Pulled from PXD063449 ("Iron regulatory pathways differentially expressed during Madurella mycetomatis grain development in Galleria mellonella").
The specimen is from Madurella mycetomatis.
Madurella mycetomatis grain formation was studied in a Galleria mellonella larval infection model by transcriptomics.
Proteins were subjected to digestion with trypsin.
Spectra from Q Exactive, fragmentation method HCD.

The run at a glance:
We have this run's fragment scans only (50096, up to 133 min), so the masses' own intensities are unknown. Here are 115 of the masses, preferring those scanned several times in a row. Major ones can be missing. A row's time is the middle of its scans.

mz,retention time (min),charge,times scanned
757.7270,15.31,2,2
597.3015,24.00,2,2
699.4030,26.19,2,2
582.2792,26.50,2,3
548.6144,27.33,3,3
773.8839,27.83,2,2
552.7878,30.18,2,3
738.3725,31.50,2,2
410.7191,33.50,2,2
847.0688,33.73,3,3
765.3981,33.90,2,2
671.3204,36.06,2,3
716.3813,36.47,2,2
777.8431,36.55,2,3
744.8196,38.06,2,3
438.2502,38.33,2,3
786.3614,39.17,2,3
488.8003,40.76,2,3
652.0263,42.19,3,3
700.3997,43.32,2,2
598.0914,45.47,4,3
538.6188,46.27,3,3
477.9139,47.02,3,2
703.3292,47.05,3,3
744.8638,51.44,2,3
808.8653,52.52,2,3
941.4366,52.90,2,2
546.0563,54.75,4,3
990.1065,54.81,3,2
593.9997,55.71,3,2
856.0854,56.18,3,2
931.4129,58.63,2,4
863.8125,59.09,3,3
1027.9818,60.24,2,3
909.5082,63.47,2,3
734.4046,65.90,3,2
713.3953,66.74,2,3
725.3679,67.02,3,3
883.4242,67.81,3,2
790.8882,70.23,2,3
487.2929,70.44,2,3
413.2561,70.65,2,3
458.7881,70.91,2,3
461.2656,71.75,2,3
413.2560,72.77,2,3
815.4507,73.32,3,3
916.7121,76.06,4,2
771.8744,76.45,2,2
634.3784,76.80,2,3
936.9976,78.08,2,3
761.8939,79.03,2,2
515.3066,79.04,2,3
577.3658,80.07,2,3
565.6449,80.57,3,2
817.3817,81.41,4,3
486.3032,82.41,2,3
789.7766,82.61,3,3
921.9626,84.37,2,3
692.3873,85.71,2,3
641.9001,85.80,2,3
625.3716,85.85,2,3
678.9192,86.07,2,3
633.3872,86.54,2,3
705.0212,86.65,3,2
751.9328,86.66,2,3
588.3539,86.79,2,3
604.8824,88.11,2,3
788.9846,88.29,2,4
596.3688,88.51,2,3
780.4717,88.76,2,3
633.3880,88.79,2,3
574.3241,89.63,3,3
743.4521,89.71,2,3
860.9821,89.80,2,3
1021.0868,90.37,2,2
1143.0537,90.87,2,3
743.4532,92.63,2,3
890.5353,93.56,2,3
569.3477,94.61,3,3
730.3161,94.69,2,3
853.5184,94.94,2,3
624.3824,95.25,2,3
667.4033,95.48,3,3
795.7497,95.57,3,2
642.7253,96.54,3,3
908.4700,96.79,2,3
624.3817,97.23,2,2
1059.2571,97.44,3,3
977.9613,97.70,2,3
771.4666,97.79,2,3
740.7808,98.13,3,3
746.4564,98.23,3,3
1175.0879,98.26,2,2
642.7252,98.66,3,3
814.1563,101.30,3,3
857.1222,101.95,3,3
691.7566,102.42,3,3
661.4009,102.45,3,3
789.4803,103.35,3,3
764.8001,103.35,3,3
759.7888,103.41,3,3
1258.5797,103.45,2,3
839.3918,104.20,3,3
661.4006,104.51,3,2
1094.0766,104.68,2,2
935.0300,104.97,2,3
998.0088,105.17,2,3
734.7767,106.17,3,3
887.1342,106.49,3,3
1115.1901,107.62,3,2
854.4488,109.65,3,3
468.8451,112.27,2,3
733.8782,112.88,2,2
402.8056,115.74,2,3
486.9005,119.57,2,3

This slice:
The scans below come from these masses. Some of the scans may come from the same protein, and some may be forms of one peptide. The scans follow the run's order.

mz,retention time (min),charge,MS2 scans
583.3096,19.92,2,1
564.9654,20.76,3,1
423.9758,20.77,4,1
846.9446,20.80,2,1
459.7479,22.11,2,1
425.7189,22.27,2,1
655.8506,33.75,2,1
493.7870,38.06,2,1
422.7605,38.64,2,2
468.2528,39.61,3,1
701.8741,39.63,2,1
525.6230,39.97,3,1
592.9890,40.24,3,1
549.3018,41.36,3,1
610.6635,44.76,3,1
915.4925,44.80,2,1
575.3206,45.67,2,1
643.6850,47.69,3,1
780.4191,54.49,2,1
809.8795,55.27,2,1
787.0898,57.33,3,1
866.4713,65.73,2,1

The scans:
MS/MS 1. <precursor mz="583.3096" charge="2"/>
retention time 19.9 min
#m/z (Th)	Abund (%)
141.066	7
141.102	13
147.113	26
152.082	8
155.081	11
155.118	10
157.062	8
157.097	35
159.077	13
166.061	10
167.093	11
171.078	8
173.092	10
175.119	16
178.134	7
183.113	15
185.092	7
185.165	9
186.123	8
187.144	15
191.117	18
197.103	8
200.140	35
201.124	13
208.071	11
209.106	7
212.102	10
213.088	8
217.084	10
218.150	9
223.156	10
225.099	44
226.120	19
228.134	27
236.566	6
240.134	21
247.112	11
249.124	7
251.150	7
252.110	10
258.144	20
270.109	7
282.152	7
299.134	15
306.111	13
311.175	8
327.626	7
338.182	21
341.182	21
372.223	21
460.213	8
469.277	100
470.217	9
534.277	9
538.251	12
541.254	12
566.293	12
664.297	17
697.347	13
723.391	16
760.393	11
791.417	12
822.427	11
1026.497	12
Putative peptide: GVAFAHNPPQK, confident
Assignments:
147.113: y1
157.097: b2
200.140: a3
228.134: b3
258.144: y2-NH3
372.223: y3
469.277: y4
470.217: int(FAHN)
566.293: y5-NH3
697.347: b7
791.417: y7

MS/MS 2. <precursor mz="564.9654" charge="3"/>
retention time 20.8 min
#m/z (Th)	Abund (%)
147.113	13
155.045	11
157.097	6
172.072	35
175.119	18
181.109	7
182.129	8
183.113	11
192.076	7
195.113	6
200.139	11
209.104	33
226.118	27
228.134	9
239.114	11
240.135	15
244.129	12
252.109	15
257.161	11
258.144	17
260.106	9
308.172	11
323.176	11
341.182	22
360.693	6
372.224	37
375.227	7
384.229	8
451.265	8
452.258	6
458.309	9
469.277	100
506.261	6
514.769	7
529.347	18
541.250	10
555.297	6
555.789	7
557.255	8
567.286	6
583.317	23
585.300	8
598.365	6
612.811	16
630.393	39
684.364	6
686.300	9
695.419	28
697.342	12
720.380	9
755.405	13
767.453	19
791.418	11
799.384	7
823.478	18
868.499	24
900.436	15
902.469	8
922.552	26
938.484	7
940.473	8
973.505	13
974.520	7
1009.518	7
Against scan 1, this peptide measures about 527.27 Da heavier. Recurring here: scan 1's y1, y3, y4 and y7. Moved by the same mass: scan 1's b2 to 684.364 (b7 here), b3 to 755.405 (b8 here).
Putative peptide: GNIDKGVAFAHNPPQK, confident
Assignments:
147.113: y1
155.045: b2-NH3
172.072: b2
228.134: int(GVA)
257.161: a3
258.144: y2-NH3
360.693: y6^2
372.224: y3
451.265: y4-H2O
469.277: y4
555.789: b11^2
567.286: b6-H2O
583.317: y5
585.300: b6
612.811: b12^2
684.364: b7
720.380: y6
755.405: b8
791.418: y7
902.469: b9
938.484: y8
973.505: b10
1009.518: y9

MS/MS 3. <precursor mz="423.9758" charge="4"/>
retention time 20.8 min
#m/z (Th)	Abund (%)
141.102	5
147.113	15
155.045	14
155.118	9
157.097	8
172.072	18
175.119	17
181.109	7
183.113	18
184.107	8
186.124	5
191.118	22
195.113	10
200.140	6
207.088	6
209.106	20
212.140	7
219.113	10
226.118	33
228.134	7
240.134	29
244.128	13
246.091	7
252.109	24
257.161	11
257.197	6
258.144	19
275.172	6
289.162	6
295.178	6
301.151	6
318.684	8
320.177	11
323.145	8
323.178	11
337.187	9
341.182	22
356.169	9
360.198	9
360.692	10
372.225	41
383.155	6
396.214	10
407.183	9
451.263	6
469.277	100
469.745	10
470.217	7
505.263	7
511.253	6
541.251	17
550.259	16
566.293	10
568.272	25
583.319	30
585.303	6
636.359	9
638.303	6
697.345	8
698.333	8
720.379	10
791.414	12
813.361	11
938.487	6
The same neutral mass as scan 2, in a different charge state and at about the same time. Recurring here: scan 2's y1, y3, y4, y5, y6, y6^2, y7 and y8.
Putative peptide: GNIDKGVAFAHNPPQK, confident
Assignments:
147.113: y1
155.045: b2-NH3
157.097: int(GV)
172.072: b2
186.124: int(KG)
191.118: int(AF-CO)
195.113: int(PP)
200.140: int(NI-CO)
219.113: int(AF)
226.118: int(PQ)
228.134: int(NI)
244.128: int(DK)
252.109: int(HN)
257.161: a3
258.144: y2-NH3
275.172: y2
301.151: int(DKG)
323.145: int(AHN)
356.169: int(FAH)
360.692: y6^2
372.225: y3
383.155: b4-NH3
396.214: y7^2
451.263: y4-H2O
469.277: y4
469.745: y8^2
470.217: int(FAHN)
505.263: y9^2
511.253: b5-NH3
566.293: y5-NH3
568.272: b6-NH3
583.319: y5
585.303: b6
720.379: y6
791.414: y7
938.487: y8

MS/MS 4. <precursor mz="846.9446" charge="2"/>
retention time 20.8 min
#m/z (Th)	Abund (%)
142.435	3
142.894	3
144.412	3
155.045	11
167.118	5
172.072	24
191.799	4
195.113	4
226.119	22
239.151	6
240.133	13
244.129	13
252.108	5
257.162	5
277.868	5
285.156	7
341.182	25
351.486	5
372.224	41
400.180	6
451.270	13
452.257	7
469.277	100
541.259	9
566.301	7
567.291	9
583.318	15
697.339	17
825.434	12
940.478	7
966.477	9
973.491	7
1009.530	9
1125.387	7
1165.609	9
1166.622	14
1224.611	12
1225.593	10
The same neutral mass as scan 2, at another charge and at about the same time. Recurring here: scan 2's b2, y3, y4, y5 and y9.
Putative peptide: GNIDKGVAFAHNPPQK, confident
Assignments:
155.045: b2-NH3
167.118: int(PP-CO)
172.072: b2
195.113: int(PP)
226.119: int(PQ)
244.129: int(DK)
252.108: int(HN)
257.162: a3
285.156: b3
372.224: y3
400.180: b4
452.257: y4-NH3
469.277: y4
566.301: y5-NH3
567.291: b6-H2O
583.318: y5
1009.530: y9
1165.609: y11
1224.611: b12

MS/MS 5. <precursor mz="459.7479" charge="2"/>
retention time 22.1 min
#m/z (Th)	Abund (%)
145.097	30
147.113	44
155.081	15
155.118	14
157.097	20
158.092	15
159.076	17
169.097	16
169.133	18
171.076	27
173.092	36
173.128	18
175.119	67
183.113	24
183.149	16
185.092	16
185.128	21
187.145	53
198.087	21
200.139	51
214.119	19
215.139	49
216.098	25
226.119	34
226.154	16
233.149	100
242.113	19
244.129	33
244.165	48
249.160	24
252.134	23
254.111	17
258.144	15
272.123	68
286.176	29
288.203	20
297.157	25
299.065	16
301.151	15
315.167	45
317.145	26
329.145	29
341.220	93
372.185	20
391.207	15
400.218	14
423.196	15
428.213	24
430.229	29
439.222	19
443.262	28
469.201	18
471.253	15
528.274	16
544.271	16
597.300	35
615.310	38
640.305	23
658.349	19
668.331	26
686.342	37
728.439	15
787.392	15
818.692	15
Putative peptide: AKDGVGSATL, confident
Assignments:
183.113: b2-NH3
198.087: int(GSA-H2O)
200.139: b2
214.119: int(GVG)
215.139: y2-H2O
216.098: int(GSA)
226.119: int(VGS-H2O)
233.149: y2
244.129: int(VGS)
272.123: int(DGV)
286.176: y3-H2O
297.157: b3-H2O
301.151: int(KDG)
315.167: b3
317.145: int(GSAT)
329.145: int(DGVG)
372.185: b4
400.218: int(KDGV)
430.229: y5-H2O
443.262: a5
471.253: b5
528.274: b6
597.300: b7-H2O
615.310: b7
658.349: a8
668.331: b8-H2O
686.342: b8
787.392: b9

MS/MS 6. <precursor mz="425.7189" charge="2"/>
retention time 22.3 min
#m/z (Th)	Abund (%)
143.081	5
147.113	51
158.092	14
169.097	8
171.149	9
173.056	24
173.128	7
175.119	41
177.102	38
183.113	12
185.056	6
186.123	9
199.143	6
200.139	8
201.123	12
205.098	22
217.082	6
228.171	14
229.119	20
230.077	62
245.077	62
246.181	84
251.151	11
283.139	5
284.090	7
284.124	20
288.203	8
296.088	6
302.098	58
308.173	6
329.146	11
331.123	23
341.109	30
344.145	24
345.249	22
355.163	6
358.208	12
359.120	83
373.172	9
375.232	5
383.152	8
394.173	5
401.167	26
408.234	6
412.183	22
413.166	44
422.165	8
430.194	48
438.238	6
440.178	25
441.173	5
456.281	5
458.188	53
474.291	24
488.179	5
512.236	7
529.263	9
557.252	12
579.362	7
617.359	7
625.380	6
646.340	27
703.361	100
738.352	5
Putative peptide: FGGDEVVK, confident
Assignments:
147.113: y1
177.102: a2
205.098: b2
228.171: y2-H2O
230.077: int(GGD)
246.181: y2
284.090: int(GDE-H2O)
302.098: int(GDE)
344.145: int(DEV)
345.249: y3
359.120: int(GGDE)
401.167: int(GDEV)
456.281: y4-H2O
474.291: y4
488.179: b5-H2O
646.340: y6
703.361: y7

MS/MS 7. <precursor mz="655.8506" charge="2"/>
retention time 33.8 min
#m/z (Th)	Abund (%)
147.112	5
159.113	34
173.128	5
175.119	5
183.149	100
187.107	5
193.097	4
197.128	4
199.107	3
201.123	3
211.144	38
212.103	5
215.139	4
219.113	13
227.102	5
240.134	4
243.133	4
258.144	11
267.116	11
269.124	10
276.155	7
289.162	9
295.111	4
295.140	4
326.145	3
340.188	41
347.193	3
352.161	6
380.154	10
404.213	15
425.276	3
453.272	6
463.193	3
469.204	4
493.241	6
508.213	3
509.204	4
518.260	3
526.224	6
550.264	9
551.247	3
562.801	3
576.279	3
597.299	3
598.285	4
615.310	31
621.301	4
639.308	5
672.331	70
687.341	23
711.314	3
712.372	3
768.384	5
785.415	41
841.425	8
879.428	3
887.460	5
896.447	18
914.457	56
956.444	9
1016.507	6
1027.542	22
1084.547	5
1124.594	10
Putative peptide: SVPIELGPNGAEK, confident
Assignments:
147.112: y1
159.113: a2
183.149: int(PI-CO)
187.107: b2
197.128: int(VP)
211.144: int(PI)
212.103: int(PN)
215.139: int(IE-CO)
243.133: int(IE)
258.144: y2-H2O
269.124: int(GPN)
276.155: y2
326.145: int(GPNG)
340.188: int(PIE)
347.193: y3
404.213: y4
453.272: int(PIEL)
469.204: int(PNGAE)
518.260: y5
562.801: y11^2
597.299: y6-H2O
598.285: y6-NH3
615.310: y6
672.331: y7
768.384: y8-NH3
785.415: y8
896.447: y9-H2O
914.457: y9
1027.542: y10
1124.594: y11

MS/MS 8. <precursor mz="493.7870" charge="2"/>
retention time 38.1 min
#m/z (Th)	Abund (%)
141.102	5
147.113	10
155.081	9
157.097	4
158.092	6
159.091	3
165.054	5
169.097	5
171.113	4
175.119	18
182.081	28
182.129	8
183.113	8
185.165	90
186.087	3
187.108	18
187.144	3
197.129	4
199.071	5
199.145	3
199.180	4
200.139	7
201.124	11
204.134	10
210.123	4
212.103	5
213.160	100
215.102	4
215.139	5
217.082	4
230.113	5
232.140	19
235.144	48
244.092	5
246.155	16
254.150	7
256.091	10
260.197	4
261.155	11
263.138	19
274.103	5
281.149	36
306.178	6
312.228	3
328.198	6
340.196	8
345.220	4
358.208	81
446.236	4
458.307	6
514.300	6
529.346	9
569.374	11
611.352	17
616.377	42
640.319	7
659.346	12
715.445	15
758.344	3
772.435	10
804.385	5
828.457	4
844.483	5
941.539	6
Putative peptide: VYLPGVPGGK, confident
Assignments:
147.113: y1
187.108: y2-NH3
204.134: y2
212.103: int(PGG)
235.144: a2
254.150: int(PGV)
261.155: y3
263.138: b2
306.178: y7^2
340.196: y4-H2O
358.208: y4
514.300: y6
611.352: y7

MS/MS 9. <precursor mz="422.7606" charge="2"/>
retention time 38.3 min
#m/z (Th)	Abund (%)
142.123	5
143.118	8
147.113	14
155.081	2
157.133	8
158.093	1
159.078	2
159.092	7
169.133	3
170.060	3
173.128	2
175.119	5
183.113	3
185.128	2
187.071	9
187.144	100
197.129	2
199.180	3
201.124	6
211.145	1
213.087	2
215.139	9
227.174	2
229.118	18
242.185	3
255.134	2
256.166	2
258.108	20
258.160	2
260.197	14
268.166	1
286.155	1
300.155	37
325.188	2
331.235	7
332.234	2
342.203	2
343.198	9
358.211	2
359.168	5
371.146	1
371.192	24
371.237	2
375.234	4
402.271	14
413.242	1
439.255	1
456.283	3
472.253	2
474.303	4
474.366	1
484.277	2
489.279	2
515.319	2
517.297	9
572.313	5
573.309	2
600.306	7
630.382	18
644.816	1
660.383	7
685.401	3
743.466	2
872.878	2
Putative peptide: TLLDAAIK, confident
Assignments:
147.113: y1
157.133: int(AI-CO)
159.078: int(DA-CO)
185.128: int(AI)
187.071: int(DA)
187.144: a2
197.129: b2-H2O
199.180: int(LL-CO)
201.124: int(LD-CO)
215.139: b2
227.174: int(LL)
229.118: int(LD)
242.185: y2-H2O
256.166: int(AAI)
258.108: int(DAA)
260.197: y2
300.155: int(LDA)
331.235: y3
342.203: int(LLD)
371.192: int(LDAA)
402.271: y4
413.242: int(LLDA)
517.297: y5
630.382: y6
743.466: y7

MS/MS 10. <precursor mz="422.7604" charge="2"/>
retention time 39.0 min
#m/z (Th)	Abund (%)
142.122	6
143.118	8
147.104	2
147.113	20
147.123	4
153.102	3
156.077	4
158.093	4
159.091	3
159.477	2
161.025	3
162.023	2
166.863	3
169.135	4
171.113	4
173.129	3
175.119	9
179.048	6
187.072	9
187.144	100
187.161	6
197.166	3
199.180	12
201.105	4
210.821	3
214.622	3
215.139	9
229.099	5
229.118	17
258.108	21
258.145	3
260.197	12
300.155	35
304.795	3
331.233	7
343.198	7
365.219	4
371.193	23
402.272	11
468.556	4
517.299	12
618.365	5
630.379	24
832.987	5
The same precursor as scan 9. Shared peaks include scan 9's b2, y1, y2, y3, y4, y5 and y6.
Putative peptide: TLLDAAIK, confident
Assignments:
147.113: y1
187.072: int(DA)
187.144: a2
215.139: b2
229.118: int(LD)
258.108: int(DAA)
260.197: y2
300.155: int(LDA)
331.233: y3
371.193: int(LDAA)
402.272: y4
517.299: y5
630.379: y6

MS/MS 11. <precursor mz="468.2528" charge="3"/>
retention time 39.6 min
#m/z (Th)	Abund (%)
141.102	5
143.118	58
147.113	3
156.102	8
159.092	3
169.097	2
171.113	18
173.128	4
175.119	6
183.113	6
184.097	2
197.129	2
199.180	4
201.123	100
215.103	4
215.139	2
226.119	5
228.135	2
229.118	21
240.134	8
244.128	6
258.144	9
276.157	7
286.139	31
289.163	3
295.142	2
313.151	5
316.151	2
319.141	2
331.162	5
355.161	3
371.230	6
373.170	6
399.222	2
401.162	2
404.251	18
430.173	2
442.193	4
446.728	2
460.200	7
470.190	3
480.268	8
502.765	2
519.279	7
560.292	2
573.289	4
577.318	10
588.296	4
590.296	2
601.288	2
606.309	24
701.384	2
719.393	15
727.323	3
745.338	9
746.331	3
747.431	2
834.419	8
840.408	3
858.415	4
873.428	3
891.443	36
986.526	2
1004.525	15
Putative peptide: AVDILGDISDKEK, confident
Assignments:
143.118: a2
147.113: y1
171.113: b2
173.128: int(IS-CO)
183.113: int(IS-H2O)
201.123: int(IS)
215.103: int(VD)
229.118: int(DI)
244.128: int(DK)
258.144: a3
276.157: y2
286.139: b3
295.142: y5-NH3^2
313.151: int(SDK-H2O)
316.151: int(DIS)
331.162: int(SDK)
355.161: int(DKE-H2O)
371.230: a4
373.170: int(DKE)
399.222: b4
404.251: y3
460.200: int(SDKE)
502.765: y9^2
519.279: y4
588.296: y5-H2O
606.309: y5
701.384: y6-H2O
719.393: y6
834.419: y7
873.428: y8-H2O
891.443: y8
1004.525: y9

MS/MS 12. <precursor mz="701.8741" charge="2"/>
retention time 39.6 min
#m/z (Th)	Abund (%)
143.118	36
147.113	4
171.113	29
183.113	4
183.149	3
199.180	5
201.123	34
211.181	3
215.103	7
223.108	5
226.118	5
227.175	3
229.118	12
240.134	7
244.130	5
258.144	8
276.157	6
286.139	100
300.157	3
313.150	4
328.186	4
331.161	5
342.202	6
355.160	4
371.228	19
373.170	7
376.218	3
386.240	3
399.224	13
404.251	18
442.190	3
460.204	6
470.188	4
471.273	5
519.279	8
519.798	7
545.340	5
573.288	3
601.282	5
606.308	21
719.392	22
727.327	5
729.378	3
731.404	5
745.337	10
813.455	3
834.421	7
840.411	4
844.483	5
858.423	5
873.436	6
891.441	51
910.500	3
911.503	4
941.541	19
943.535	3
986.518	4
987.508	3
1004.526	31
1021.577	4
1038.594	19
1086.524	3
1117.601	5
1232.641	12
The same neutral mass as scan 11, at another charge and at about the same time. Recurring here: that scan's y2, y3, y4, y5, y6, y7, y8 and y9.
Putative peptide: AVDILGDISDKEK, confident
Assignments:
143.118: a2
147.113: y1
171.113: b2
183.113: int(IS-H2O)
199.180: int(IL-CO)
201.123: int(IS)
215.103: int(VD)
227.175: int(IL)
229.118: int(DI)
244.130: int(DK)
258.144: a3
276.157: y2
286.139: b3
313.150: int(SDK-H2O)
328.186: int(VDI)
331.161: int(SDK)
342.202: int(DIL)
355.160: int(DKE-H2O)
371.228: a4
373.170: int(DKE)
386.240: y3-H2O
399.224: b4
404.251: y3
460.204: int(SDKE)
519.279: y4
606.308: y5
719.392: y6
834.421: y7
873.436: y8-H2O
891.441: y8
986.518: y9-H2O
987.508: y9-NH3
1004.526: y9
1117.601: y10
1232.641: y11

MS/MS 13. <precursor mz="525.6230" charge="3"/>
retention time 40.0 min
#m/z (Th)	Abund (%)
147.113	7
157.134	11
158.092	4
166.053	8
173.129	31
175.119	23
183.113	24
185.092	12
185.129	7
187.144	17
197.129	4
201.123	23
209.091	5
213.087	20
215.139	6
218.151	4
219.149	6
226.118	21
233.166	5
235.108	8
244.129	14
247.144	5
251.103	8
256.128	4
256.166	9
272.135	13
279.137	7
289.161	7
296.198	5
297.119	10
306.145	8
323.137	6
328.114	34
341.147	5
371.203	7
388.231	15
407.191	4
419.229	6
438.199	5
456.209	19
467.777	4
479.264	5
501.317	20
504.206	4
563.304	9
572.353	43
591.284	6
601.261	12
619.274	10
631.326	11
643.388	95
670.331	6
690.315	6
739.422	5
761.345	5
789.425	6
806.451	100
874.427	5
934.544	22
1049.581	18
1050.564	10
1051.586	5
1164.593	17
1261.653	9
Putative peptide: VTIPDDKYAALVNR, confident
Assignments:
157.134: int(AL-CO)
158.092: y1-NH3
173.129: a2
175.119: y1
183.113: b2-H2O
185.092: int(PD-CO)
185.129: int(AL)
187.144: int(TI-CO)
197.129: int(TI-H2O)
201.123: b2
213.087: int(PD)
215.139: int(TI)
235.108: int(YA)
244.129: int(DK)
256.166: int(AAL)
272.135: y2-NH3
289.161: y2
296.198: b3-H2O
306.145: int(YAA)
328.114: int(PDD)
371.203: y3-NH3
388.231: y3
407.191: int(DKY)
419.229: int(YAAL)
456.209: int(PDDK)
467.777: y8^2
501.317: y4
572.353: y5
619.274: int(PDDKY)
631.326: y11^2
643.388: y6
789.425: y7-NH3
806.451: y7
934.544: y8
1049.581: y9
1164.593: y10
1261.653: y11

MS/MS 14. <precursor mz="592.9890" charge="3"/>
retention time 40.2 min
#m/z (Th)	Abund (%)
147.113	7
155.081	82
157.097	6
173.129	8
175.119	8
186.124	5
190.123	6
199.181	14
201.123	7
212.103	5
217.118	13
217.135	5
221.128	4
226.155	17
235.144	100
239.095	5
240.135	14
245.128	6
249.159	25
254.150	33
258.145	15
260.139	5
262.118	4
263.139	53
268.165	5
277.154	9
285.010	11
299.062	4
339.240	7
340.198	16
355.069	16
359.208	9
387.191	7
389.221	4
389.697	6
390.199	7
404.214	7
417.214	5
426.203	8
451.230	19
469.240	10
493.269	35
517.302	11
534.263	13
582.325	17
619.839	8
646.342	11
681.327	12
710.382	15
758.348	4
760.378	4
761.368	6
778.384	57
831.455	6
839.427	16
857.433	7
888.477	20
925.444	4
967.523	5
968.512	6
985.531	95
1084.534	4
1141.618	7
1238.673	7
Putative peptide: YVYLPGVPGGKEIQEK, confident
Assignments:
147.113: y1
155.081: int(PG)
157.097: int(GV)
186.124: int(GK)
212.103: int(PGG)
235.144: a2
245.128: b2-H2O
249.159: int(YL-CO)
254.150: int(PGV)
258.145: y2-H2O
263.139: b2
268.165: int(LPG)
277.154: int(YL)
340.198: int(PGGK)
387.191: y3-NH3
404.214: y3
426.203: b3
469.240: int(PGGKE)
493.269: y9^2
517.302: y4
582.325: int(PGGKEI)
619.839: y12^2
646.342: y5
831.455: y7
888.477: y8
967.523: y9-H2O
968.512: y9-NH3
985.531: y9
1141.618: y11
1238.673: y12

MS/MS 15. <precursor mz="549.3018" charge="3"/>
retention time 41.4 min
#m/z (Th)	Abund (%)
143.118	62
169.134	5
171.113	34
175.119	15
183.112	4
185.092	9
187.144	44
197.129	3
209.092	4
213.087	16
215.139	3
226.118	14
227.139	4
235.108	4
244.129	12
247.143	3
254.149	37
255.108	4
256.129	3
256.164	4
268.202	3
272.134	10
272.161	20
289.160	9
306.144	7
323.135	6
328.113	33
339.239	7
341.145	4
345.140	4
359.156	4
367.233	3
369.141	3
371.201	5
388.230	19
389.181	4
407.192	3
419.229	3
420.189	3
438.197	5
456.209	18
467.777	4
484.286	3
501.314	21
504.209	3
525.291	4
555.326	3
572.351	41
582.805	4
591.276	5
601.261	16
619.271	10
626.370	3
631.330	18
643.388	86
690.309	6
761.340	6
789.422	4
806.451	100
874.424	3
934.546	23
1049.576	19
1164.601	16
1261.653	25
Relative to scan 13, this peptide measures about 71.04 Da heavier. Recurring here: that scan's y6, y7, y8, y8^2, y9, y10, y11 and y11^2. Shifted by that mass: scan 13's b2 to 272.161 (b3 here).
Putative peptide: AVTIPDDKYAALVNR, confident
Assignments:
143.118: a2
171.113: b2
175.119: y1
185.092: int(PD-CO)
187.144: int(TI-CO)
197.129: int(TI-H2O)
213.087: int(PD)
215.139: int(TI)
235.108: int(YA)
244.129: int(DK)
254.149: b3-H2O
256.164: int(AAL)
272.134: y2-NH3
272.161: b3
289.160: y2
306.144: int(YAA)
328.113: int(PDD)
359.156: int(DDK)
367.233: b4-H2O
371.201: y3-NH3
388.230: y3
407.192: int(DKY)
419.229: int(YAAL)
456.209: int(PDDK)
467.777: y8^2
484.286: y4-NH3
501.314: y4
525.291: y9^2
555.326: y5-NH3
572.351: y5
582.805: y10^2
619.271: int(PDDKY)
631.330: y11^2
643.388: y6
690.309: int(PDDKYA)
789.422: y7-NH3
806.451: y7
934.546: y8
1049.576: y9
1164.601: y10
1261.653: y11

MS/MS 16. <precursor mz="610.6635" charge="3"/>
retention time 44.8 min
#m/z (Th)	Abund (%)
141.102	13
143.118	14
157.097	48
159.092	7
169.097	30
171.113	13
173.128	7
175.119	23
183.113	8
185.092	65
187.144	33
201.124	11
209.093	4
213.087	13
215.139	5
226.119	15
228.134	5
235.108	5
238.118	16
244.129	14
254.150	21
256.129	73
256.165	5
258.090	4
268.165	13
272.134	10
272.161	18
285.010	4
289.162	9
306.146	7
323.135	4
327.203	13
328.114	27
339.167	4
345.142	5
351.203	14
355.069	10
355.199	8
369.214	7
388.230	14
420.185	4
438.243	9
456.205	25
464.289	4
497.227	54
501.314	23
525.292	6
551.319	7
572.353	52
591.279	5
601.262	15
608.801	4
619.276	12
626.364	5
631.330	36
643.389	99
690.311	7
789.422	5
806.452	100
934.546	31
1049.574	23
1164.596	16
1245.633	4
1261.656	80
Against scan 15, the neutral mass is about 184.09 Da heavier. The peaks in common include that scan's y6, y7, y8, y9, y9^2, y10, y11 and y11^2. Shifted by that mass: scan 15's b2 to 355.199 (b4 here).
Putative peptide: SPAVTIPDDKYAALVNR, confident
Assignments:
141.102: int(PA-CO)
143.118: int(AV-CO)
157.097: a2
169.097: int(PA)
171.113: int(AV)
173.128: int(VT-CO)
175.119: y1
183.113: int(VT-H2O)
185.092: b2
187.144: int(TI-CO)
201.124: int(VT)
213.087: int(PD)
215.139: int(TI)
228.134: a3
235.108: int(YA)
238.118: b3-H2O
244.129: int(DK)
254.150: int(AVT-H2O)
256.129: b3
256.165: int(AAL)
268.165: int(PAV)
272.134: y2-NH3
272.161: int(AVT)
289.162: y2
306.146: int(YAA)
327.203: a4
328.114: int(PDD)
355.199: b4
369.214: int(PAVT)
388.230: y3
501.314: y4
525.292: y9^2
551.319: b6-H2O
572.353: y5
619.276: int(PDDKY)
626.364: y6-NH3
631.330: y11^2
643.389: y6
690.311: int(PDDKYA)
789.422: y7-NH3
806.452: y7
934.546: y8
1049.574: y9
1164.596: y10
1261.656: y11

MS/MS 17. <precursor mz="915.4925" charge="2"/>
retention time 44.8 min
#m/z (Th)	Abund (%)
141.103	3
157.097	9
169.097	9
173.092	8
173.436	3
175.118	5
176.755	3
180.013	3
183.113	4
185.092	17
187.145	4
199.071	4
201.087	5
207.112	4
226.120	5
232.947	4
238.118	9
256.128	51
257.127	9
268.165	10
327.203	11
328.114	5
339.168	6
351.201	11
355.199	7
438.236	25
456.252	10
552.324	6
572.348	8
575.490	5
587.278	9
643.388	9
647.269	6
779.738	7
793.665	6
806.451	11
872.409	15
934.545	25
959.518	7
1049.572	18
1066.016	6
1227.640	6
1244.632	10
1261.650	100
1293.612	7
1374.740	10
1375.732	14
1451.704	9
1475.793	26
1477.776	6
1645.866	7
The same neutral mass as scan 16, at another charge and at about the same time. The peaks in common include that scan's b4, y1, y5, y6, y7, y8, y9 and y11.
Putative peptide: SPAVTIPDDKYAALVNR, confident
Assignments:
141.103: int(PA-CO)
157.097: a2
169.097: int(PA)
175.118: y1
185.092: b2
238.118: b3-H2O
256.128: b3
268.165: int(PAV)
327.203: a4
328.114: int(PDD)
355.199: b4
438.236: b5-H2O
572.348: y5
643.388: y6
806.451: y7
934.545: y8
1049.572: y9
1244.632: y11-NH3
1261.650: y11
1374.740: y12
1375.732: y12+i
1475.793: y13

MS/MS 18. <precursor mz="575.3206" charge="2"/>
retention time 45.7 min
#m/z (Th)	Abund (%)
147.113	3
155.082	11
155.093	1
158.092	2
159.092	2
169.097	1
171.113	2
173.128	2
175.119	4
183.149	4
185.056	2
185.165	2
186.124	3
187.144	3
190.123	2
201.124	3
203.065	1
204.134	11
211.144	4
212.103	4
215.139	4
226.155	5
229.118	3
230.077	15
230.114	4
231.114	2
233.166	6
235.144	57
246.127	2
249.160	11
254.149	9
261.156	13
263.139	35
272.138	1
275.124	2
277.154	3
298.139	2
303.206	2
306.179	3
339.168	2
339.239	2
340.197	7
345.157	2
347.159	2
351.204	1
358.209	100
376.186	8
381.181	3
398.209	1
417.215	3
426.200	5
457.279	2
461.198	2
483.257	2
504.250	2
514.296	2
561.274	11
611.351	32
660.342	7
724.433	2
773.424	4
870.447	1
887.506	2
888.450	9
Compared with scan 8, this peptide measures about 163.07 Da heavier. Shared peaks include that scan's y1, y2, y3, y4, y6, y7 and y7^2. Shifted by that mass: that scan's b2 to 426.200 (b3 here).
Putative peptide: YVYLPGVPGGK, confident
Assignments:
147.113: y1
155.082: int(PG)
183.149: int(LP-CO)
186.124: y2-H2O
204.134: y2
211.144: int(LP)
212.103: int(PGG)
235.144: a2
249.160: int(YL-CO)
254.149: int(PGV)
261.156: y3
263.139: b2
277.154: int(YL)
306.179: y7^2
340.197: y4-H2O
351.204: int(PGVP)
358.209: y4
398.209: a3
426.200: b3
457.279: y5
514.296: y6
611.351: y7
724.433: y8
887.506: y9

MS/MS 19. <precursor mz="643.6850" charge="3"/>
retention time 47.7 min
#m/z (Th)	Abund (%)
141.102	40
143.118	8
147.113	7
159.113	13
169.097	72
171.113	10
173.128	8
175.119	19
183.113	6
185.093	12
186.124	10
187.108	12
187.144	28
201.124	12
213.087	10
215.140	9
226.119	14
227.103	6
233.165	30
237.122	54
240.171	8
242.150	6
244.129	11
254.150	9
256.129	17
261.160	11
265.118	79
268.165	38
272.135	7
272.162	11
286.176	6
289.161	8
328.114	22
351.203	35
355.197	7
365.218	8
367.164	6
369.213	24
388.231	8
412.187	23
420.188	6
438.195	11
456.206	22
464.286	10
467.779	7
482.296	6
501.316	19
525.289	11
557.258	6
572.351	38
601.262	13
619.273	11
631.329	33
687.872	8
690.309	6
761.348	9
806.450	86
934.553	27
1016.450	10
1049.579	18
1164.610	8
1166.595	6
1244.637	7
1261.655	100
Relative to scan 17, the neutral mass is about 99.06 Da heavier. Shared peaks include scan 17's y1, y5, y7, y8, y9 and y11. Shifted by that mass: that scan's b3 to 355.197 (b4 here).
Putative peptide: VSPAVTIPDDKYAALVNR, confident
Assignments:
143.118: int(AV-CO)
159.113: a2
169.097: b2-H2O
171.113: int(AV)
173.128: int(VT-CO)
175.119: y1
183.113: int(VT-H2O)
185.093: int(SP)
187.108: b2
187.144: int(TI-CO)
201.124: int(VT)
213.087: int(PD)
215.140: int(TI)
244.129: int(DK)
254.150: int(AVT-H2O)
256.129: int(SPA)
268.165: int(PAV)
272.135: y2-NH3
272.162: int(AVT)
289.161: y2
328.114: int(PDD)
355.197: b4
369.213: int(PAVT)
388.231: y3
456.206: int(PDDK)
467.779: y8^2
482.296: int(PAVTI)
501.316: y4
525.289: y9^2
572.351: y5
619.273: int(PDDKY)
631.329: y11^2
687.872: y12^2
690.309: int(PDDKYA)
806.450: y7
934.553: y8
1049.579: y9
1164.610: y10
1244.637: y11-NH3
1261.655: y11

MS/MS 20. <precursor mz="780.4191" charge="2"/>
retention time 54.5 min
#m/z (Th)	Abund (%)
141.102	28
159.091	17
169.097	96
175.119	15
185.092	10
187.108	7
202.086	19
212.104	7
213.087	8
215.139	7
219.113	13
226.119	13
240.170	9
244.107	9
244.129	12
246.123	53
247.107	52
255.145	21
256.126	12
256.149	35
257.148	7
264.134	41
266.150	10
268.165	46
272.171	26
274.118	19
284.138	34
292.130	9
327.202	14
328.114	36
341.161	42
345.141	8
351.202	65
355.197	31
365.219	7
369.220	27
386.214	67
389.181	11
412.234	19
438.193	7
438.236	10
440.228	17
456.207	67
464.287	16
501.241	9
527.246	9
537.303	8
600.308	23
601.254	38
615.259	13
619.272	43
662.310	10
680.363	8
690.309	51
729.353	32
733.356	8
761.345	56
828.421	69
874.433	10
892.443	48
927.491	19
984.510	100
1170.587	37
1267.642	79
Against scan 19, the neutral mass is about 369.21 Da lighter. The peaks in common include scan 19's b2 and b4. Moved by the same mass: scan 19's y9 to 680.363 (y6 here), y11 to 892.443 (y8 here).
Putative peptide: VSPAVTIPDDKYAAL, fairly confident
Assignments:
169.097: b2-H2O
187.108: b2
266.150: b3-H2O
327.202: a4
355.197: b4
537.303: b6-H2O
680.363: y6
874.433: y8-H2O
892.443: y8

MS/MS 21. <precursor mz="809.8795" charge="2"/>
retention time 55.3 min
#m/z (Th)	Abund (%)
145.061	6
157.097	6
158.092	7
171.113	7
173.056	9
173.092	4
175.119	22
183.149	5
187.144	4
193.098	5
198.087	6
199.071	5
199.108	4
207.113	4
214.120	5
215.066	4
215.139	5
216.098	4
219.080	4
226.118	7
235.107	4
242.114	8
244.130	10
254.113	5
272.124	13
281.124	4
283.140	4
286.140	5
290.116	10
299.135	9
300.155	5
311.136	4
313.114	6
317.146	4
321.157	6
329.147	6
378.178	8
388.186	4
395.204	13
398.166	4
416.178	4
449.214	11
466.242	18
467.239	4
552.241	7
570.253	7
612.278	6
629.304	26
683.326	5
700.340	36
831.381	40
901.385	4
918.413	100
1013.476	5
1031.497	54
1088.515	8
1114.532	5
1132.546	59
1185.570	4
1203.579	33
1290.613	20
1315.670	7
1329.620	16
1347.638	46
Putative peptide: DGVGSATLSMAYAGYR, confident
Assignments:
145.061: a2
157.097: int(GV)
158.092: y1-NH3
173.056: b2
173.092: int(AT)
175.119: y1
187.144: int(TL-CO)
198.087: int(GSA-H2O)
207.113: int(AY-CO)
214.120: int(GVG)
215.139: int(TL)
216.098: int(GSA)
219.080: int(SM)
235.107: int(AY)
244.130: a3
254.113: b3-H2O
272.124: b3
290.116: int(SMA)
311.136: b4-H2O
317.146: int(GSAT)
321.157: y2-NH3
329.147: b4
378.178: y3-NH3
388.186: a5
395.204: y3
398.166: b5-H2O
416.178: b5
449.214: y4-NH3
466.242: y4
570.253: b7-H2O
612.278: y5-NH3
629.304: y5
700.340: y6
831.381: y7
901.385: y8-NH3
918.413: y8
1031.497: y9
1114.532: y10-H2O
1132.546: y10
1185.570: y11-H2O
1203.579: y11
1290.613: y12
1329.620: y13-H2O
1347.638: y13

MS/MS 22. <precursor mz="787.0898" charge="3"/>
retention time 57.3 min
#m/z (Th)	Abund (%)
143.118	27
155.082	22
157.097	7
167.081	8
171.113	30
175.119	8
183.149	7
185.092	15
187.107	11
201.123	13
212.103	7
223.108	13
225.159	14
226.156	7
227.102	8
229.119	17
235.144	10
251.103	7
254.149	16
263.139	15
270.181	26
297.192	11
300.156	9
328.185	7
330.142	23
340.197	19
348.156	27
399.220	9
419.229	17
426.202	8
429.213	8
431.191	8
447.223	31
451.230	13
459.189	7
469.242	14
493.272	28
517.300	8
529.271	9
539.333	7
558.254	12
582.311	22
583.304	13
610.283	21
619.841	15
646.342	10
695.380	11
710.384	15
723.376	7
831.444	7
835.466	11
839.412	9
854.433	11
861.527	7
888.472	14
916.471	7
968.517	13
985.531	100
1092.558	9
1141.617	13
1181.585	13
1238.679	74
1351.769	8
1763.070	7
Relative to scan 14, this peptide measures about 582.30 Da heavier. Shared peaks include scan 14's y5, y7, y8, y9, y9^2, y11, y12 and y12^2.
Putative peptide: GLVEPSYVYLPGVPGGKEIQEK, confident
Assignments:
143.118: a2
155.082: int(PG)
157.097: int(GV)
167.081: int(PS-H2O)
171.113: b2
185.092: int(PS)
201.123: int(VE-CO)
212.103: int(PGG)
223.108: int(SY-CO)
227.102: int(EP)
229.119: int(VE)
235.144: int(YV-CO)
251.103: int(SY)
254.149: int(PGV)
263.139: int(YV)
270.181: b3
330.142: int(PSY-H2O)
340.197: int(PGGK)
348.156: int(PSY)
399.220: b4
426.202: int(YVY)
447.223: int(PSYV)
469.242: int(PGGKE)
493.272: y9^2
517.300: y4
583.304: b6
610.283: int(PSYVY)
619.841: y12^2
646.342: y5
723.376: int(PSYVYL)
831.444: y7
888.472: y8
968.517: y9-NH3
985.531: y9
1141.617: y11
1238.679: y12
1351.769: y13

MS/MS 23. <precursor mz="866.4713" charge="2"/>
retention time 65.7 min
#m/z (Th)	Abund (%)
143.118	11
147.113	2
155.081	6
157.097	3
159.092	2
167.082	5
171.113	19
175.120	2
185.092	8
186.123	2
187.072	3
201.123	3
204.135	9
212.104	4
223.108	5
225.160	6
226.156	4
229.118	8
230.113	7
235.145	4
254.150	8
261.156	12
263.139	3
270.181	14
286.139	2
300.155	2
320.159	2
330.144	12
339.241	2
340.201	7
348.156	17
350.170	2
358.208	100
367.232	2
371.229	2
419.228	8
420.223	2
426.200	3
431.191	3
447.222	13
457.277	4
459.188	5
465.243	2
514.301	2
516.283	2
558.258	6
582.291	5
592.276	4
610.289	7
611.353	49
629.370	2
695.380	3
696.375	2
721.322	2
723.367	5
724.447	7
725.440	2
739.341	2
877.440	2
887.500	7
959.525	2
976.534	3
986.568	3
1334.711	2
Against scan 18, this peptide measures about 582.30 Da heavier. Recurring here: that scan's y1, y2, y3, y4, y5, y6, y7 and y9.
Putative peptide: GLVEPSYVYLPGVPGGK, confident
Assignments:
143.118: a2
147.113: y1
155.081: int(PG)
157.097: int(GV)
167.082: int(PS-H2O)
171.113: b2
185.092: int(PS)
186.123: y2-H2O
201.123: int(VE-CO)
204.135: y2
212.104: int(PGG)
229.118: int(VE)
235.145: int(YV-CO)
254.150: int(PGV)
261.156: y3
263.139: int(YV)
270.181: b3
330.144: int(PSY-H2O)
340.201: y4-H2O
348.156: int(PSY)
350.170: int(SYV)
358.208: y4
367.232: int(LPGV)
426.200: int(YVY)
447.222: int(PSYV)
457.277: y5
465.243: int(PGVPGG)
514.301: y6
610.289: int(PSYVY)
611.353: y7
723.367: y14-NH3^2
887.500: y9
986.568: y10

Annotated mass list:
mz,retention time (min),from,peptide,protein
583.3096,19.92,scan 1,GVAFAHNPPQK,Malate dehydrogenase (A0A175VPT8)
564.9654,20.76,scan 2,GNIDKGVAFAHNPPQK,Malate dehydrogenase (A0A175VPT8)
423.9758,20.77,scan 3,GNIDKGVAFAHNPPQK,Malate dehydrogenase (A0A175VPT8)
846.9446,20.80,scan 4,GNIDKGVAFAHNPPQK,Malate dehydrogenase (A0A175VPT8)
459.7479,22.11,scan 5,AKDGVGSATL,Malate dehydrogenase (A0A175VPT8)
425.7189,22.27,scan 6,FGGDEVVK,Malate dehydrogenase (A0A175VPT8)
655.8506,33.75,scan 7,SVPIELGPNGAEK,Malate dehydrogenase (A0A175VPT8)
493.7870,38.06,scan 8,VYLPGVPGGK,Malate dehydrogenase (A0A175VPT8)
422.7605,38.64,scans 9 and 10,TLLDAAIK,Malate dehydrogenase (A0A175VPT8)
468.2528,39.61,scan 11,AVDILGDISDKEK,Malate dehydrogenase (A0A175VPT8)
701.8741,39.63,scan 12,AVDILGDISDKEK,Malate dehydrogenase (A0A175VPT8)
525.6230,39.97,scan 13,VTIPDDKYAALVNR,Malate dehydrogenase (A0A175VPT8)
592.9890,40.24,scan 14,YVYLPGVPGGKEIQEK,Malate dehydrogenase (A0A175VPT8)
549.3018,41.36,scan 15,AVTIPDDKYAALVNR,Malate dehydrogenase (A0A175VPT8)
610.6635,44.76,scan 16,SPAVTIPDDKYAALVNR,Malate dehydrogenase (A0A175VPT8)
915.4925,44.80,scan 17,SPAVTIPDDKYAALVNR,Malate dehydrogenase (A0A175VPT8)
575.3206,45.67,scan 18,YVYLPGVPGGK,Malate dehydrogenase (A0A175VPT8)
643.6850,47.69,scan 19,VSPAVTIPDDKYAALVNR,Malate dehydrogenase (A0A175VPT8)
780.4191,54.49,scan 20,VSPAVTIPDDKYAAL,Malate dehydrogenase (A0A175VPT8)
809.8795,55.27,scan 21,DGVGSATLSMAYAGYR,Malate dehydrogenase (A0A175VPT8)
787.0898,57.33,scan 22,GLVEPSYVYLPGVPGGKEIQEK,Malate dehydrogenase (A0A175VPT8)
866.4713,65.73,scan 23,GLVEPSYVYLPGVPGGK,Malate dehydrogenase (A0A175VPT8)

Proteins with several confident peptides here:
- Scans 1, 2, 3, 4, 5, 6, 7, 8, 9, 10, 11, 12, 13, 14, 15, 16, 17, 18, 19, 20, 21, 22 and 23: 18 peptides of Malate dehydrogenase (MMYC01_208762, A0A175VPT8). These scans cover residues 191-208, 211-236, 250-271, 278-311 and 315-330 of its 330 residues.